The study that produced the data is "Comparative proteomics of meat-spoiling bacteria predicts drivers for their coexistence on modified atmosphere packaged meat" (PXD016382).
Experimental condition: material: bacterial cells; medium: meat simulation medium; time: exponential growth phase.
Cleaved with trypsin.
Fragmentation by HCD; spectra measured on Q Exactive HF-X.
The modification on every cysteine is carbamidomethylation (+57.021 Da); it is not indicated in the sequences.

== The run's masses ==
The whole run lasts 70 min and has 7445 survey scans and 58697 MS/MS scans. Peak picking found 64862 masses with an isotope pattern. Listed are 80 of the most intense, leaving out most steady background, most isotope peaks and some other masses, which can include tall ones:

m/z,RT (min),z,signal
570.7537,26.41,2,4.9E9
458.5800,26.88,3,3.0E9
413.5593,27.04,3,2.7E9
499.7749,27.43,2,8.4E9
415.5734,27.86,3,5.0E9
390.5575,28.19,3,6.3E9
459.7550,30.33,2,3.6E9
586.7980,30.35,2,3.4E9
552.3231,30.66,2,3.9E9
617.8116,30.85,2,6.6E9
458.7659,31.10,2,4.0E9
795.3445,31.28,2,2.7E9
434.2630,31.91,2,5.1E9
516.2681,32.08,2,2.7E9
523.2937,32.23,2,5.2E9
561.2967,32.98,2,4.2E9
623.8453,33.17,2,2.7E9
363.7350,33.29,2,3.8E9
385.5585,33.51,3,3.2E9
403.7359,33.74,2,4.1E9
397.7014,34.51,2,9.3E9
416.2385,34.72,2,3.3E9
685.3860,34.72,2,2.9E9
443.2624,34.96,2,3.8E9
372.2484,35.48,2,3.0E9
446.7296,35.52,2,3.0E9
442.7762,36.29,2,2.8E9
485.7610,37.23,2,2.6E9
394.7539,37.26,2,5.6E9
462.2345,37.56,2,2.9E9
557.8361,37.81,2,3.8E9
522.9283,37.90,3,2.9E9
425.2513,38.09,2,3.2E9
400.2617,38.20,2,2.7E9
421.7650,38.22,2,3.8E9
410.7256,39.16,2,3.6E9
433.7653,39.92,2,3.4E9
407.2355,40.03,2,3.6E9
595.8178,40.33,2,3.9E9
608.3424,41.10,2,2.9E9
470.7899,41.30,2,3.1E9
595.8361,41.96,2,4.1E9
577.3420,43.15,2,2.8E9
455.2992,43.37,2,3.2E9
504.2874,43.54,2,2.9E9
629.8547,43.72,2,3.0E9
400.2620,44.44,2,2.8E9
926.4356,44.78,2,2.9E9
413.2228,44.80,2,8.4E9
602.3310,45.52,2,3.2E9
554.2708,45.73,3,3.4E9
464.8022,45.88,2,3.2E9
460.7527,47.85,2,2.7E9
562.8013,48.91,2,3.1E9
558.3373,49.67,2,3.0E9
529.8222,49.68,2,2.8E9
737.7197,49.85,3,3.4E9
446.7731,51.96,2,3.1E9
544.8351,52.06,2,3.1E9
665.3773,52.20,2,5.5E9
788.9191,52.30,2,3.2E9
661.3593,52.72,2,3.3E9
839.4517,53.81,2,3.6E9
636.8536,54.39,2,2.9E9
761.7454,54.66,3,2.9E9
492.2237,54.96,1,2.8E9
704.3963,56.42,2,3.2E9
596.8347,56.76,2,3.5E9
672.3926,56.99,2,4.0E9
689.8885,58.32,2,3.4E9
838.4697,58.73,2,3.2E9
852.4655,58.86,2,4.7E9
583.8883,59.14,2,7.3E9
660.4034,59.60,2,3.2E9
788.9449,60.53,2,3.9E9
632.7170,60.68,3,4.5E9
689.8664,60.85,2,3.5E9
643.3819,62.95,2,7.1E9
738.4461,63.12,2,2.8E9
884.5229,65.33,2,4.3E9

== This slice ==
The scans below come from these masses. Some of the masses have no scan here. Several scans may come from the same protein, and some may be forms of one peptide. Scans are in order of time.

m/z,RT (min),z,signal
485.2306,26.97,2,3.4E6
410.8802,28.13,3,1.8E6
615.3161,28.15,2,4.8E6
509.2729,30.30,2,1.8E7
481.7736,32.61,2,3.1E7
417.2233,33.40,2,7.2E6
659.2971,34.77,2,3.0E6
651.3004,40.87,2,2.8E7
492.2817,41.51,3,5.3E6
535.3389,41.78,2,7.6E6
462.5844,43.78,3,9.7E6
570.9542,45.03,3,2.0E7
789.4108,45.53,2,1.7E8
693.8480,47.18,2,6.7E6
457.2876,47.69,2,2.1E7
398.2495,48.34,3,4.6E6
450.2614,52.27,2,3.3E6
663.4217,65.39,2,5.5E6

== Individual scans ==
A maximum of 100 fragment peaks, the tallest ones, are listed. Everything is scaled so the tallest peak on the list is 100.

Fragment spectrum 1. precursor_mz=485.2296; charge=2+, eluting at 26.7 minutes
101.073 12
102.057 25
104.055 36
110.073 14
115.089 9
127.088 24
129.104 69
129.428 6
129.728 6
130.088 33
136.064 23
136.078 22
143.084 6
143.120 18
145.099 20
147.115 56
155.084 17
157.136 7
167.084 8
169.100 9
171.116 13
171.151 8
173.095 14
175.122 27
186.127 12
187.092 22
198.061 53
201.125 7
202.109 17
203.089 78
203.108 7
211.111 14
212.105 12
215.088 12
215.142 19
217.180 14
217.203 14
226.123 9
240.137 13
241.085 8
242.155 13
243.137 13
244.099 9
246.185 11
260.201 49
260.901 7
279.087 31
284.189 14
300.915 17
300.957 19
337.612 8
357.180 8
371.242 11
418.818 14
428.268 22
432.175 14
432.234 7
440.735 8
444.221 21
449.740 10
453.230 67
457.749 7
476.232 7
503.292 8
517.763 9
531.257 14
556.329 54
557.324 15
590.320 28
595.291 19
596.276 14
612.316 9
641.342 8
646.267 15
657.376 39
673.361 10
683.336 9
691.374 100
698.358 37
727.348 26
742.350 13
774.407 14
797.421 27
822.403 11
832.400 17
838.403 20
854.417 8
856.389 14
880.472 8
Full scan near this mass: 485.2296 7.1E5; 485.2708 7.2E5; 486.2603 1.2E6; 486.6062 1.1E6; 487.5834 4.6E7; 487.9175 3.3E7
Peptide candidates:
1. MM(ox)TSNEIK (0.55)
2. M(ox)MTSNEIK (0.45)
Localization is not certain.
Annotation under the best match:
ion	m/z
y1	147.115
y2	260.201
y4	503.292
y5	590.320
y6	691.374
y7	838.403
b2	279.087
y1-H2O	129.104
y1-NH3	130.088
y4-H2O^2+	243.137
y6-H2O	673.361
y7-CH4SO	774.407
b2-CH4SO	215.088
precursor-CH4SO^2+	453.230
precursor-H2O^2+	476.232
internal NEI	357.180
E immonium	102.057
M immonium	104.055

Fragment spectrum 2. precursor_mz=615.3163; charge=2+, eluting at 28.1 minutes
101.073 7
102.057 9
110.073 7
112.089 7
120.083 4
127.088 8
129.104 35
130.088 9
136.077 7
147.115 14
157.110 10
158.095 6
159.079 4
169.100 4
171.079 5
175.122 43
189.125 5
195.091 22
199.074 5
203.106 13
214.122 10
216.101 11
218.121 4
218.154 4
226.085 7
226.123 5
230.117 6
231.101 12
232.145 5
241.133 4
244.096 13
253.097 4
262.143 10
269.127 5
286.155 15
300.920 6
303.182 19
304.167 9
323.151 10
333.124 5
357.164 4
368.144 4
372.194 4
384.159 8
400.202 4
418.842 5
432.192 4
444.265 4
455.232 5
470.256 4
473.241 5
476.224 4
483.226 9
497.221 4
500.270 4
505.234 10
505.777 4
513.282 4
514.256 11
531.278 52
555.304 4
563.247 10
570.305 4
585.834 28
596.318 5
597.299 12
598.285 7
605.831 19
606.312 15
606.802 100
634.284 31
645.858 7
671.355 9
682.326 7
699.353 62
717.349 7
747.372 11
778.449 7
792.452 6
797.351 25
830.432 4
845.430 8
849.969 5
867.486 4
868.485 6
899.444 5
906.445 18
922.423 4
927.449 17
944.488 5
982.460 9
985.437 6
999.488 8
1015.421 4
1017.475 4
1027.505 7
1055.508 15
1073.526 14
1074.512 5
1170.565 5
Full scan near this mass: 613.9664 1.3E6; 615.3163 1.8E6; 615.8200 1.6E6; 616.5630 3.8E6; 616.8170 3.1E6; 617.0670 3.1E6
Peptide candidates:
1. RENLGEPMQR (0.99)
Annotation:
ion	m/z
y1	175.122
y2	303.182
y4	531.278
y6	717.349
y7	830.432
y9	1073.526
b2	286.155
b3	400.202
b4	513.282
b5	570.305
b6	699.353
b8	927.449
b9	1055.508
y1-H2O	157.110
y1-NH3	158.095
y4-NH3	514.256
b2-NH3	269.127
b6-NH3	682.326
a6	671.355
precursor-H2O^2+	606.312
precursor-NH3^2+	606.802
internal PMQ	357.164
Q immonium	101.073
E immonium	102.057
R-NH3 immonium	112.089

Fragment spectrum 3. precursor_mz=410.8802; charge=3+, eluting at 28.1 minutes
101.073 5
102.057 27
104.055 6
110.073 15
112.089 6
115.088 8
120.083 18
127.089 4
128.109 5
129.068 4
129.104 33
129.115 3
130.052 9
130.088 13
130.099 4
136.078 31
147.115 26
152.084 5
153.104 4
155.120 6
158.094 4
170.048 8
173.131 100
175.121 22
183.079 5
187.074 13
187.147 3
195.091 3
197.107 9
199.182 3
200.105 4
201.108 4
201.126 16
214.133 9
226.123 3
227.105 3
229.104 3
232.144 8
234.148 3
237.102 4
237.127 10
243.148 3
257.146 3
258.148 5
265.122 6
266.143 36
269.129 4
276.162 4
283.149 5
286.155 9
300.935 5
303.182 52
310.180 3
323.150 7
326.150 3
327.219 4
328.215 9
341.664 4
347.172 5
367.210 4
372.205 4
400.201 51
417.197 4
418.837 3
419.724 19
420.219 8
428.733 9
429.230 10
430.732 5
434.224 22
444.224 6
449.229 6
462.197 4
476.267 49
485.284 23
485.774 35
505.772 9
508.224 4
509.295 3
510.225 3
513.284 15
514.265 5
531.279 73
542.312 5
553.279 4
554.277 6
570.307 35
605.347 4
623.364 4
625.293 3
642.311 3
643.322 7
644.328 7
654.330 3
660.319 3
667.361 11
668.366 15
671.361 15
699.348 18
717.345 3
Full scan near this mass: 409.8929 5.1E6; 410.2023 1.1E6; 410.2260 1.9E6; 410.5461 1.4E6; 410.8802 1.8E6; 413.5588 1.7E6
Peptide candidates:
1. RENLGEPMQR picked at isotope +1 (0.99)
Annotation:
ion	m/z
y1	175.121
y2	303.182
y3	434.224
y4	531.279
y4^2+	266.143
y5	660.319
y6	717.345
b2	286.155
b3	400.201
b4	513.284
b4^2+	257.146
b5	570.307
b6	699.348
y1-NH3	158.094
y3-NH3	417.197
y5-H2O	642.311
b2-NH3	269.129
b5-NH3	553.279
b6-NH3^2+	341.664
a1	129.115
a3	372.205
a5	542.312
a6	671.361
Q immonium	101.073
E immonium	102.057
M immonium	104.055
R-NH3 immonium	112.089

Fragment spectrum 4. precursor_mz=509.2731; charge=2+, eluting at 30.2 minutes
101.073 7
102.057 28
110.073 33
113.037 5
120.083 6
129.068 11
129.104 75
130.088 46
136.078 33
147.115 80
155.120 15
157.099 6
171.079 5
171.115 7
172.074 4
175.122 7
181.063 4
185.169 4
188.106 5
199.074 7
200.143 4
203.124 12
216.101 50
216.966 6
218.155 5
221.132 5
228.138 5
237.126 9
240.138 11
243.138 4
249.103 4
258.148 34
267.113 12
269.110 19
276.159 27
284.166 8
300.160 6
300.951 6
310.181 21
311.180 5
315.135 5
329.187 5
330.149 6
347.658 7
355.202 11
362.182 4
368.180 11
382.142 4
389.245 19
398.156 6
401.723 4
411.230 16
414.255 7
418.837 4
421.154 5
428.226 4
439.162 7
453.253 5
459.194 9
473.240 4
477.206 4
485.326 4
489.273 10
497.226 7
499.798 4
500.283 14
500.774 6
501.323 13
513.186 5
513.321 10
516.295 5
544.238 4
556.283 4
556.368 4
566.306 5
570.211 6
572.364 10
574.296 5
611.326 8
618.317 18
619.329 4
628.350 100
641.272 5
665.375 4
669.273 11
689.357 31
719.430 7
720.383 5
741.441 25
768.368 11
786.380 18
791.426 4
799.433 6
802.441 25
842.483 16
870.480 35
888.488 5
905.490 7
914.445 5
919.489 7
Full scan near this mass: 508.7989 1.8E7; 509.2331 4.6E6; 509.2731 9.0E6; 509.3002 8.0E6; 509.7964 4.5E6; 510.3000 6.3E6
Peptide candidates:
1. TNLAENVEK (0.99)
Annotation:
ion	m/z
y1	147.115
y2	276.159
y4	489.273
y5	618.317
y6	689.357
y7	802.441
y7^2+	401.723
b2	216.101
b3	329.187
y1-H2O	129.104
y1-NH3	130.088
y2-H2O	258.148
b2-NH3	199.074
a2	188.106
internal AEN	315.135
E immonium	102.057
Further peaks fit a co-eluting peptide: RGTVVDIEK [z=2] - y3 389.245, b4 414.255, b5 513.321, b6 628.350, b7 741.441, b8 870.480

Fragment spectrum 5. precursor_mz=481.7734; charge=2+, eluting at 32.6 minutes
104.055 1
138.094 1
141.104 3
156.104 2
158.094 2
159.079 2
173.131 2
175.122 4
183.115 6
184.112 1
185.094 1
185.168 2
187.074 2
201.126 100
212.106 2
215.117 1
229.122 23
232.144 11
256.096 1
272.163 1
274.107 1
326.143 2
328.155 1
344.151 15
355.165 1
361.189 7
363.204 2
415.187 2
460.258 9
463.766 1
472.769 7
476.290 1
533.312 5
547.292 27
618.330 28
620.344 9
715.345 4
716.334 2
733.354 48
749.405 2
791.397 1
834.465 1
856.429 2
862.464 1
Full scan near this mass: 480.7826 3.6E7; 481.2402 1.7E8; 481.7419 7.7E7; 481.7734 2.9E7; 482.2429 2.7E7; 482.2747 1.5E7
Peptide candidates:
1. QTLSGITSR (0.90)
Annotation:
ion	m/z
y1	175.122
y3	363.204
y4	476.290
y5	533.312
y6	620.344
y1-NH3	158.094
b2-H2O	212.106
precursor-H2O^2+	472.769
Further peaks fit a co-eluting peptide: DLDASVEGR [z=2] - b2 229.122, y2 232.144, b3 344.151, y3 361.189, b4 415.187, y4 460.258, y5 547.292, y6 618.330, y7 733.354

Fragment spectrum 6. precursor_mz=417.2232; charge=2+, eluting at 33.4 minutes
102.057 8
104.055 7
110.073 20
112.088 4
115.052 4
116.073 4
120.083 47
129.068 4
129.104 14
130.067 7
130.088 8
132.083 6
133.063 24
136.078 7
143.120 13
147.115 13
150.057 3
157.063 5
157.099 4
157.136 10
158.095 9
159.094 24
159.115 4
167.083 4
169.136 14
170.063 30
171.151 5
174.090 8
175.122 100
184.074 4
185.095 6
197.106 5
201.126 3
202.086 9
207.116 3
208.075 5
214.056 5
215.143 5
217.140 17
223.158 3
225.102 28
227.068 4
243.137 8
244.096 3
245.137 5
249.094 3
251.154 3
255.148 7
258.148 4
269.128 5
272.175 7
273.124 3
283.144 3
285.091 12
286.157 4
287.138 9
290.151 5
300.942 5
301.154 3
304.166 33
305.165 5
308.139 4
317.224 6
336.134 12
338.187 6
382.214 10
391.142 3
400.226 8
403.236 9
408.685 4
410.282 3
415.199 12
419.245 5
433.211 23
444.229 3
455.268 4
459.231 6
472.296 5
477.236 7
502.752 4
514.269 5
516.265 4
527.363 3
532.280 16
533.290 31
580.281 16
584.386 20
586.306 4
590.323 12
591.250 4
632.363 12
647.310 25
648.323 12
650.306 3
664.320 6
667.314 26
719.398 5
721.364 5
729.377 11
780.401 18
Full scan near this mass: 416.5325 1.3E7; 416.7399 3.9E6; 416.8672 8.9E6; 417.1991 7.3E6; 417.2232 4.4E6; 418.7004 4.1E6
Peptide candidates:
1. NSVNFPR (0.99)
Annotation:
ion	m/z
y1	175.122
y2	272.175
y3	419.245
y4	533.290
y5	632.363
y6	719.398
b2	202.086
b3	301.154
b4	415.199
y1-NH3	158.095
y2-NH3	255.148
y4-NH3	516.265
b2-H2O	184.074
b3-H2O	283.144
a2	174.090
R-NH3 immonium	112.088
F immonium	120.083
Further peaks fit a co-eluting peptide: DQSHLSFEER [z=3] - b2 244.096, y2 304.166, y3 433.211, y4 580.281, y5 667.314, y6 780.401

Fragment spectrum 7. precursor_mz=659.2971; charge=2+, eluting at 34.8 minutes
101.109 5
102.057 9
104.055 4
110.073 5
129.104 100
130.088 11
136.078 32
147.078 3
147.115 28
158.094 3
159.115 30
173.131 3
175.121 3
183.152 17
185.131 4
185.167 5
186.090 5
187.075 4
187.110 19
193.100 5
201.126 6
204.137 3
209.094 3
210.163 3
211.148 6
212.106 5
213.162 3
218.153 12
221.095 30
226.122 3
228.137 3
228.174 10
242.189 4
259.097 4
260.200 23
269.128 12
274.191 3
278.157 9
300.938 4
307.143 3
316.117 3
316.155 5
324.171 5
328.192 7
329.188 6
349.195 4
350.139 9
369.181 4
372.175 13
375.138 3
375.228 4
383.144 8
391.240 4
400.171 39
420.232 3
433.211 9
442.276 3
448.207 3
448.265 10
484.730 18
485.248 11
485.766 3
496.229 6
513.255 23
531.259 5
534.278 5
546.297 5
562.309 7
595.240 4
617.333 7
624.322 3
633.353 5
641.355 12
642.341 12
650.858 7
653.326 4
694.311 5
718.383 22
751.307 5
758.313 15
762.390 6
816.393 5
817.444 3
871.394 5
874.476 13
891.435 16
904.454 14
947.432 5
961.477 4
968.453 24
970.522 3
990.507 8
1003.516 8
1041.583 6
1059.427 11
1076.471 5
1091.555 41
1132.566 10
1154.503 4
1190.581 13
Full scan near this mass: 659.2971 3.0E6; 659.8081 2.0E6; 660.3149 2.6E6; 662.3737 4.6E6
Peptide candidates:
1. YGEPIYM(ox)DDAK (0.99)
Annotation:
ion	m/z
y1	147.115
y2	218.153
y4	448.207
y6	758.313
y7	871.394
y8	968.453
y8^2+	484.730
b2	221.095
b3	350.139
y1-H2O	129.104
y1-NH3	130.088
y2-NH3	201.126
y3-NH3	316.155
y6-CH4SO	694.311
y8-CH4SO	904.454
a2	193.100
internal PIYM(ox)DD	751.307
K immonium	101.109
E immonium	102.057
M immonium	104.055
Y immonium	136.078
Further peaks fit a co-eluting peptide: KVTVEEVNAAMK [z=2] - b2 228.174, y2 278.157, y3 349.195, y4 420.232, y5 534.278, y7 762.390, y8 891.435, y9 990.507, y10 1091.555

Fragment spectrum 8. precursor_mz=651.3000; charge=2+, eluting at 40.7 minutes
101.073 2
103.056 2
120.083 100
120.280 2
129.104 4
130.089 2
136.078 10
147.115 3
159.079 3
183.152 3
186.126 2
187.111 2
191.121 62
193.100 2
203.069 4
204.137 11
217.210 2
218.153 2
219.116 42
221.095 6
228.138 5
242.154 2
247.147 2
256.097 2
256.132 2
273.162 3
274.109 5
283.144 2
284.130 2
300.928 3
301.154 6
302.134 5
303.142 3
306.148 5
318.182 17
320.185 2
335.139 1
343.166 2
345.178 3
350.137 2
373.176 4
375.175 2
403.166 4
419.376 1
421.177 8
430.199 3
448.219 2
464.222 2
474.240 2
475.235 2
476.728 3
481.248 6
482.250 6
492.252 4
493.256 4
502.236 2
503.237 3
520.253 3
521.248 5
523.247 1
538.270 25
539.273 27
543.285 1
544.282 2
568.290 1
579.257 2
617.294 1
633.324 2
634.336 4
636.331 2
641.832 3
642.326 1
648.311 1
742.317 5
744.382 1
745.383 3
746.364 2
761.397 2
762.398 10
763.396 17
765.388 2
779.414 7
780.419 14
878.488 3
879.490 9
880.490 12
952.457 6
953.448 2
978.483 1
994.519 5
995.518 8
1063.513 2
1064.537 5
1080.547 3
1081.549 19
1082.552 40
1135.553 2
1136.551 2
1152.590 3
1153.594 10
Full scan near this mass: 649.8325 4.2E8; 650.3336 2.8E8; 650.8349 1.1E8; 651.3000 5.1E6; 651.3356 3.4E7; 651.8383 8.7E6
Against scan 7, the neutral mass is about 15.99 Da lighter. The peaks in common include that scan's b2, b3, y1 and y2. Moved by the same mass, divided by the ion's charge: that scan's y6 to 742.317, y8 to 952.457, y8^2+ to 476.728.
Peptide candidates:
1. YGEPIYMDDAK (0.90)
Annotation:
ion	m/z
y1	147.115
y2	218.153
y5	579.257
y6	742.317
y8	952.457
y8^2+	476.728
b2	221.095
b3	350.137
y1-H2O	129.104
y1-NH3	130.089
y4-H2O	430.199
a2	193.100
Y immonium	136.078
Further peaks fit a co-eluting peptide: FASDVQLGYNGK [z=2] - y2 204.137, b2 219.116, b3 306.148, y3 318.182, b4 421.177, y4 481.248, y5 538.270, b6 648.311, b7 761.397, y7 779.414, y8 878.488, y10 1080.547

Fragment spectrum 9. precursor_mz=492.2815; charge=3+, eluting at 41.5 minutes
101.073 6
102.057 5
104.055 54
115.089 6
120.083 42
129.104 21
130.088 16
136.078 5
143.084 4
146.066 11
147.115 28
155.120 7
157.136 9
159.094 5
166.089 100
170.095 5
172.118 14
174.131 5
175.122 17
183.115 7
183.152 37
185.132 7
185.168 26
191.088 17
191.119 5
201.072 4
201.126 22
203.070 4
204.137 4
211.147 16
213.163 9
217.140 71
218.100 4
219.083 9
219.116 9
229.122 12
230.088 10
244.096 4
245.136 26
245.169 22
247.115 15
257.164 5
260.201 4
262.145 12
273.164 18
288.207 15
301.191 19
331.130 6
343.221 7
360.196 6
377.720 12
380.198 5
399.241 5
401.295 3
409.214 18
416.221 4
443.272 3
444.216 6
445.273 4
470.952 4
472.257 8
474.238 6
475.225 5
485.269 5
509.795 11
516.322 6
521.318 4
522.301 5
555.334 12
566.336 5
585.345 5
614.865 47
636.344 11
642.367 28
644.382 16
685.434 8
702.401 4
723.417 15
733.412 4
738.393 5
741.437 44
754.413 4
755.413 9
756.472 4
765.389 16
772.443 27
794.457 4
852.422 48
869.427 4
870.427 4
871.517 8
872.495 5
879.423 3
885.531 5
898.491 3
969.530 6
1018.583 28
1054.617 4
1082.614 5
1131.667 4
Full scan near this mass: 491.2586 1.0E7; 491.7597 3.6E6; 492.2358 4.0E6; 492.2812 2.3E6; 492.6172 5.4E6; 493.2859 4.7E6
Peptide candidates:
1. VM(ox)PIFGTRPEAIK (0.90)
Annotation:
ion	m/z
y1	147.115
y2	260.201
y8	871.517
y9	1018.583
y9^2+	509.795
y10	1131.667
y10^2+	566.336
y11^2+	614.865
b2	247.115
y1-H2O	129.104
y1-NH3	130.088
b2-CH4SO	183.115
a2	219.116
precursor-CH4SO^3+	470.952
E immonium	102.057
M immonium	104.055
F immonium	120.083
Further peaks fit a co-eluting peptide: VLQQDLLR [z=2] - y1 175.122, b2 213.163, y2 288.207, y3 401.295, y4 516.322, y5 644.382, y6 772.443, y7 885.531

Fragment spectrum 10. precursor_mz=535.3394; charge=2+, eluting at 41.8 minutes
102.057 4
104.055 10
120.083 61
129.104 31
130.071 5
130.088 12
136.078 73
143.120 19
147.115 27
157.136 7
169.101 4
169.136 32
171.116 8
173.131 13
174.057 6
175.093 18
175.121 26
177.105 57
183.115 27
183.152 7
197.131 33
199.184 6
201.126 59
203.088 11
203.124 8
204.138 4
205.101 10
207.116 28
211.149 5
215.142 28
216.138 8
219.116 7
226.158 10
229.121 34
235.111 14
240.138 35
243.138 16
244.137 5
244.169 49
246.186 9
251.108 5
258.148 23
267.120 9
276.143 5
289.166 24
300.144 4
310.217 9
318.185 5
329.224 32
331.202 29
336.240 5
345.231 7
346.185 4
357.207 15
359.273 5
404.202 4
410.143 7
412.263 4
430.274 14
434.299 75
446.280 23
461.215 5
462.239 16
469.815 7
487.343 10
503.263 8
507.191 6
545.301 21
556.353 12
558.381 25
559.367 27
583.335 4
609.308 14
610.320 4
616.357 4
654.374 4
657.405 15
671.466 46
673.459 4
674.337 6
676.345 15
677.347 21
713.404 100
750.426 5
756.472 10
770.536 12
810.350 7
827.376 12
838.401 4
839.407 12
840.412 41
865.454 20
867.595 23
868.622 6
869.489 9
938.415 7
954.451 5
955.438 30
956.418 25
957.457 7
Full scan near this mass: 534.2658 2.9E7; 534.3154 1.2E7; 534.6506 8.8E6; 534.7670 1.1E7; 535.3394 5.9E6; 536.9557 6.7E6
Peptide candidates:
1. MAPVIAALKR (0.99)
Annotation:
ion	m/z
y1	175.121
y4	487.343
y5	558.381
y6	671.466
y6^2+	336.240
y7	770.536
y8	867.595
y8^2+	434.299
y9^2+	469.815
b2	203.088
b3	300.144
b6	583.335
b7	654.374
a2	175.093
M immonium	104.055
Further peaks fit a co-eluting peptide: IDYMDVSPK [z=2] - y1 147.115, b2 229.121, y2 244.169, y3 331.202, y4 430.274, y5 545.301, y6 676.345, y7 839.407

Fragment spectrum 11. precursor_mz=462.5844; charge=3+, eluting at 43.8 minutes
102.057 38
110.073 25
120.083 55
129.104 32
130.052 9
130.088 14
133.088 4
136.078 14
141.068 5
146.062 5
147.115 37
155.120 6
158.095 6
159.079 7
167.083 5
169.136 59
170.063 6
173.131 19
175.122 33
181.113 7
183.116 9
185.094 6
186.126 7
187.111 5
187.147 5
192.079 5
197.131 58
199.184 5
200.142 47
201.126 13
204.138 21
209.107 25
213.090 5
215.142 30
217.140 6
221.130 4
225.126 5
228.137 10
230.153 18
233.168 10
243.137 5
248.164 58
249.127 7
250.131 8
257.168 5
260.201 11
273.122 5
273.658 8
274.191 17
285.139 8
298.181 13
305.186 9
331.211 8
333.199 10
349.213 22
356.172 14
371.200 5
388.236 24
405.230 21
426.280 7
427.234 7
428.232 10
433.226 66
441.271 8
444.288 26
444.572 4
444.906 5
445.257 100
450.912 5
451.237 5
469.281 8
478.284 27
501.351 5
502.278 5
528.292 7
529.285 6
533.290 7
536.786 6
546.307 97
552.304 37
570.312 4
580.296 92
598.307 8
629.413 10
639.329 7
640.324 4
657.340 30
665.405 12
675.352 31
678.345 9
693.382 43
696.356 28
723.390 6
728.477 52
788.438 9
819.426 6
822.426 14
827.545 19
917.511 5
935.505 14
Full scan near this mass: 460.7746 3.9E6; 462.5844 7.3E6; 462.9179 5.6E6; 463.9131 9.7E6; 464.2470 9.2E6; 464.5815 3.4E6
Peptide candidates:
1. ELAHFLETGNVR (0.99)
Annotation:
ion	m/z
y1	175.122
y2	274.191
y3	388.236
y4	445.257
y5	546.307
y5^2+	273.658
y6	675.352
y7	788.438
y8	935.505
y9^2+	536.786
b2	243.137
b4	451.237
b5	598.307
y1-NH3	158.095
y2-NH3	257.168
y4-NH3	428.232
y5-H2O	528.292
y5-NH3	529.285
y6-H2O	657.340
b2-H2O	225.126
b4-H2O	433.226
b5-H2O	580.296
b6-H2O	693.382
b7-H2O	822.426
a1	102.057
a2	215.142
a5	570.312
internal TG-H2O	141.068
internal TG	159.079
internal AH-CO	181.113
internal AH	209.107
internal TGN	273.122
internal HF	285.139
H immonium	110.073
F immonium	120.083

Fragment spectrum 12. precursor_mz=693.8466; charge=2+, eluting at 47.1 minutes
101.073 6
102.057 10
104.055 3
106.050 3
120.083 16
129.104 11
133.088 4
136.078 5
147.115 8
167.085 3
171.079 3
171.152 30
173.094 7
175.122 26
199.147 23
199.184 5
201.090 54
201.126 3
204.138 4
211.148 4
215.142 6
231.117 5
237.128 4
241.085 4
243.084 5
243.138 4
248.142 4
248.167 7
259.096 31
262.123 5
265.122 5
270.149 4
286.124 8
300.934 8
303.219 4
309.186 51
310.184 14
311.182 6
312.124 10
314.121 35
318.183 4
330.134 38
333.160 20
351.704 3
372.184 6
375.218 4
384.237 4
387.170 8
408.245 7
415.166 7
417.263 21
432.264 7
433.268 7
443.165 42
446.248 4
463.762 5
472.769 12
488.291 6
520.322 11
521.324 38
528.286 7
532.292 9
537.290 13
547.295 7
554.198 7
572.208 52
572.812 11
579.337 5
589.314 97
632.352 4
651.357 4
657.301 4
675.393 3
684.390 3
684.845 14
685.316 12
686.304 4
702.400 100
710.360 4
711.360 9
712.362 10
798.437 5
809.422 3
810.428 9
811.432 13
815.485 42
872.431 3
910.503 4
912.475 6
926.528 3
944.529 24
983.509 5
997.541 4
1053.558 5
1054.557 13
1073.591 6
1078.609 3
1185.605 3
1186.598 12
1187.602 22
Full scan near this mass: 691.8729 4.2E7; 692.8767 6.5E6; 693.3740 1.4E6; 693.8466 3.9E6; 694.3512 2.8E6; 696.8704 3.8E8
Peptide candidates:
1. (pyro)-QMAEEILGDNKR (0.99)
Annotation:
ion	m/z
y1	175.122
y2	303.219
y3	417.263
y4	532.292
y5	589.314
y6	702.400
y6^2+	351.704
y7	815.485
y7^2+	408.245
y8	944.529
y8^2+	472.769
y9^2+	537.290
y10^2+	572.812
b2	243.084
b3	314.121
b4	443.165
b5	572.208
y6-H2O	684.390
y8-H2O	926.528
y8-H2O^2+	463.762
y9-H2O^2+	528.286
b5-H2O	554.198
a3	286.124
precursor-H2O^2+	684.845
internal AE-CO	173.094
internal AE	201.090
internal EI-CO	215.142
internal EE-H2O	241.085
internal EI	243.138
internal EE	259.096
internal AEE-H2O	312.124
internal AEE	330.134
internal EEI	372.184
Q immonium	101.073
E immonium	102.057
M immonium	104.055

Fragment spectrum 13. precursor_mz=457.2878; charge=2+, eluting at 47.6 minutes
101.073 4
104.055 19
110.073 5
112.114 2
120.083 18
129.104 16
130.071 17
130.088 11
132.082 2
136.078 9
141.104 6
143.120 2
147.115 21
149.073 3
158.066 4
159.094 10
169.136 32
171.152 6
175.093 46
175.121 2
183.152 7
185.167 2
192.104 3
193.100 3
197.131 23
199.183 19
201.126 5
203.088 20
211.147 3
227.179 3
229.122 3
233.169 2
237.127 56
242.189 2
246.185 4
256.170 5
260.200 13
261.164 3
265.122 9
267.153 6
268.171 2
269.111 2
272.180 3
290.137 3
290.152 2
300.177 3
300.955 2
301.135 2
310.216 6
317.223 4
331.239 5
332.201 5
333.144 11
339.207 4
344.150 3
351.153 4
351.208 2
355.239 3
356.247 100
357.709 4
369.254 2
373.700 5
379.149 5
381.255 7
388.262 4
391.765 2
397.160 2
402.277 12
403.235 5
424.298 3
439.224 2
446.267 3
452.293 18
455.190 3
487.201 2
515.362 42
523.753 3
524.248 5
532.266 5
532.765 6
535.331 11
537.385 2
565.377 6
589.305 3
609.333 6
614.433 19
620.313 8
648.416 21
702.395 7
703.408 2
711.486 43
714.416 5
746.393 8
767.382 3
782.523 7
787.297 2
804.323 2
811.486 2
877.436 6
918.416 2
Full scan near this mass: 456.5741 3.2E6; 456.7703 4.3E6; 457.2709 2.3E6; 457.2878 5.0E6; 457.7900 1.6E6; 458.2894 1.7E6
Against scan 10, this peptide measures about 156.10 Da lighter. Shared peaks include that scan's b2. Moved by the same mass: that scan's y4 to 331.239 (y3 here), y5 to 402.277 (y4 here), y6 to 515.362 (y5 here), y7 to 614.433 (y6 here), y8 to 711.486 (y7 here).
Peptide candidates:
1. MAPVIAALK (0.99)
Annotation:
ion	m/z
y1	147.115
y2	260.200
y3	331.239
y4	402.277
y5	515.362
y6	614.433
y7	711.486
y7^2+	356.247
y8	782.523
y8^2+	391.765
b2	203.088
y1-H2O	129.104
y1-NH3	130.088
y2-H2O	242.189
a2	175.093
internal PV-CO	169.136
internal PV	197.131
internal IAA	256.170
internal APV	268.171
internal PVI	310.216
internal VIAA	355.239
internal IAAL	369.254
internal APVI	381.255
internal PVIAA	452.293
internal PVIAAL	565.377
M immonium	104.055
Further peaks fit a co-eluting peptide: TYLFAAVK [z=2] - y2 246.185, b2 265.122, y3 317.223, y4 388.262, y5 535.331, y6 648.416, y7 811.486

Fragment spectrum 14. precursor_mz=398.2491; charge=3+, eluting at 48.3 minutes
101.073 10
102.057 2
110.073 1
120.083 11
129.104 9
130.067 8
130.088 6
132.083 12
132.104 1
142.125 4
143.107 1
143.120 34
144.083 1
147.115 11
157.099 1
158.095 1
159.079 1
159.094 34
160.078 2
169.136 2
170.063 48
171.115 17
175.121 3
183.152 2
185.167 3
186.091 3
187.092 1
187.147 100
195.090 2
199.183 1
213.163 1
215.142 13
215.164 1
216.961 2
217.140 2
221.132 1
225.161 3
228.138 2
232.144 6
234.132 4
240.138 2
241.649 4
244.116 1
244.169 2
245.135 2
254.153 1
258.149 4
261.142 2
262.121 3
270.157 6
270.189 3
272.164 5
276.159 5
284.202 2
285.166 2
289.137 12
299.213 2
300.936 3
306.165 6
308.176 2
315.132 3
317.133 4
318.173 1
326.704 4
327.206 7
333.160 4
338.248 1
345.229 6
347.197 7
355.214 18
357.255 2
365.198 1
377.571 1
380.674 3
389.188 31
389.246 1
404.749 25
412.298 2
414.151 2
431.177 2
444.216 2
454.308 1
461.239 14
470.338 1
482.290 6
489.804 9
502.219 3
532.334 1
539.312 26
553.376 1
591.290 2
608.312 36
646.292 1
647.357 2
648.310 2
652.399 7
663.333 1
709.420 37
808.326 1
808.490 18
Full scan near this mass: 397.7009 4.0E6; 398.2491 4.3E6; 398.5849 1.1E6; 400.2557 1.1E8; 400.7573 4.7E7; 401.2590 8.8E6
Peptide candidates:
1. TLGIVGLGHIGR (0.99)
Annotation:
ion	m/z
y1	175.121
y2	232.144
y3	345.229
y4	482.290
y4^2+	241.649
y5	539.312
y5^2+	270.157
y6	652.399
y6^2+	326.704
y7	709.420
y7^2+	355.214
y8	808.490
y8^2+	404.749
y10^2+	489.804
b2	215.142
b3	272.164
y1-NH3	158.095
b3-H2O	254.153
a2	187.147
a3	244.169
internal VG-CO	129.104
internal LG-CO	143.120
internal VG	157.099
internal LG	171.115
internal IV-CO	185.167
internal GH	195.090
internal IV	213.163
internal GLG	228.138
internal LGI	284.202
internal LGH	308.176
internal GIVG	327.206
internal GLGH	365.198
H immonium	110.073

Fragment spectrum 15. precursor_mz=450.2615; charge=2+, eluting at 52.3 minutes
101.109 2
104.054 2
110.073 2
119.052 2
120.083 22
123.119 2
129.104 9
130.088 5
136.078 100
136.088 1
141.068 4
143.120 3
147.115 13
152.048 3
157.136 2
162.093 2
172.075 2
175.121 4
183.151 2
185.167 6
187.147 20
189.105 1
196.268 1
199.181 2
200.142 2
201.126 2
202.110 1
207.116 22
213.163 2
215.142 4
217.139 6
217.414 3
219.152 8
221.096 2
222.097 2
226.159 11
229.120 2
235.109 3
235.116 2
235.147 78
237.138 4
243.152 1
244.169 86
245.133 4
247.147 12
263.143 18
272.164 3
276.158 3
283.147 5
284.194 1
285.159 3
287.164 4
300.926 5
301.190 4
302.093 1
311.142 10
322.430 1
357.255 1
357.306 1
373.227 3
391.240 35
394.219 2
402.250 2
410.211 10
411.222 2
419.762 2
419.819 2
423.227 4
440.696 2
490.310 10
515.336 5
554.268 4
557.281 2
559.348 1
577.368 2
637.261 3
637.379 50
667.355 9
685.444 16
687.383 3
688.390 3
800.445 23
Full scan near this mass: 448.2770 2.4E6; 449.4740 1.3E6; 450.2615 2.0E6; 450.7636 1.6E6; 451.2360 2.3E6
Peptide candidates:
1. VYFVFPK (0.99)
Annotation:
ion	m/z
y1	147.115
y2	244.169
y3	391.240
y4	490.310
y5	637.379
y6	800.445
b2	263.143
b3	410.211
y1-H2O	129.104
y1-NH3	130.088
y2-H2O	226.159
y3-H2O	373.227
b2-H2O	245.133
a2	235.147
internal FV-CO	219.152
internal FV	247.147
internal YF-CO	283.147
internal YF	311.142
internal FVF	394.219
internal YFVF	557.281
K immonium	101.109
F immonium	120.083
Y immonium	136.078

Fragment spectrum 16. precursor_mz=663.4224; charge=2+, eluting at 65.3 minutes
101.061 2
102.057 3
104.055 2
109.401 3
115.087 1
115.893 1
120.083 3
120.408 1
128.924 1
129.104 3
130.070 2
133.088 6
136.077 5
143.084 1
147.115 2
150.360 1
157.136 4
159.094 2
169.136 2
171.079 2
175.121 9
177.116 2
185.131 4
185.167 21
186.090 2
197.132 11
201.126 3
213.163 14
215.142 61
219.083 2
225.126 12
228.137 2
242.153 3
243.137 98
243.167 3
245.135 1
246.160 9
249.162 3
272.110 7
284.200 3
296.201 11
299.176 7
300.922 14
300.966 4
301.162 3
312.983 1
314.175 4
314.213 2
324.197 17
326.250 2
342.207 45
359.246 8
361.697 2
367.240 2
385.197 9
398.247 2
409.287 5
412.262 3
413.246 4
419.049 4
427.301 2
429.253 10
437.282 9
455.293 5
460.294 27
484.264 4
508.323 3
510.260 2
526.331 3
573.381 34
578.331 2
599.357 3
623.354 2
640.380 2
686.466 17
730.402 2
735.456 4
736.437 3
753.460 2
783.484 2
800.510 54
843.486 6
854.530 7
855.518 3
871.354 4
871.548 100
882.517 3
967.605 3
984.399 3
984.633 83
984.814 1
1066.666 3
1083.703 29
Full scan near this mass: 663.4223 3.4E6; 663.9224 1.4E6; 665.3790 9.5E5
Peptide candidates:
1. ELVIANLLTIAR (0.99)
Annotation:
ion	m/z
y1	175.121
y2	246.160
y3	359.246
y4	460.294
y5	573.381
y6	686.466
y7	800.510
y8	871.548
y9	984.633
y10	1083.703
b2	243.137
b3	342.207
b4	455.293
b5	526.331
b6	640.380
b7	753.460
y7-NH3	783.484
y9-NH3	967.605
b2-H2O	225.126
b3-H2O	324.197
b4-H2O	437.282
b5-H2O	508.323
b6-NH3	623.354
b7-H2O	735.456
b7-NH3	736.437
a1	102.057
a2	215.142
a3	314.213
a4	427.301
internal IA-CO	157.136
internal IA	185.131
internal LV-CO	185.167
internal AN	186.090
internal LV	213.163
internal NL	228.137
internal VIA	284.200
internal IAN	299.176
internal LVI	326.250
internal VIAN	398.247
internal IANL	412.262

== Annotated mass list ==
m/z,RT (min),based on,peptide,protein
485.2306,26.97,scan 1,MM(ox)TSNEIK (site uncertain),fabZ
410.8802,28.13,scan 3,RENLGEPMQR picked at isotope +1,mnaA
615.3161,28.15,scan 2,RENLGEPMQR,mnaA
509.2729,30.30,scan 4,TNLAENVEK,D-3-phosphoglycerate dehydrogenase (A0A2X0RND6)
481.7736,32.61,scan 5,QTLSGITSR,mnaA
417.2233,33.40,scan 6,NSVNFPR,D-3-phosphoglycerate dehydrogenase (A0A2X0RND6)
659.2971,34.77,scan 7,YGEPIYM(ox)DDAK,plsC
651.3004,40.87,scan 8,YGEPIYMDDAK,plsC
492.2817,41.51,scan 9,VM(ox)PIFGTRPEAIK,mnaA
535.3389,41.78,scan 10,MAPVIAALKR,mnaA
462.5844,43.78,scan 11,ELAHFLETGNVR,D-3-phosphoglycerate dehydrogenase (A0A2X0RND6)
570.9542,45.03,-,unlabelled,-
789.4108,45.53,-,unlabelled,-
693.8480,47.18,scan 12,(pyro)-QMAEEILGDNKR,mnaA
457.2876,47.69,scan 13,MAPVIAALK,mnaA
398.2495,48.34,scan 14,TLGIVGLGHIGR,D-3-phosphoglycerate dehydrogenase (A0A2X0RND6)
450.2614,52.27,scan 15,VYFVFPK,tcyJ
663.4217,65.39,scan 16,ELVIANLLTIAR,D-3-phosphoglycerate dehydrogenase (A0A2X0RND6)

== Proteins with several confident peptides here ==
- Scans 2, 3, 5, 9, 10, 12 and 13: 6 peptides of UDP-N-acetylglucosamine 2-epimerase (non-hydrolyzing) (mnaA, A0A2X0PVK8). These scans cover residues 30-52, 92-100, 233-242 and 271-282 of its 402 residues.
- Scans 4, 6, 11, 14 and 16: 5 peptides of D-3-phosphoglycerate dehydrogenase (BTBSAS_20202, A0A2X0RND6). These scans cover residues 91-102, 117-125, 139-150 and 291-309 of its 395 residues.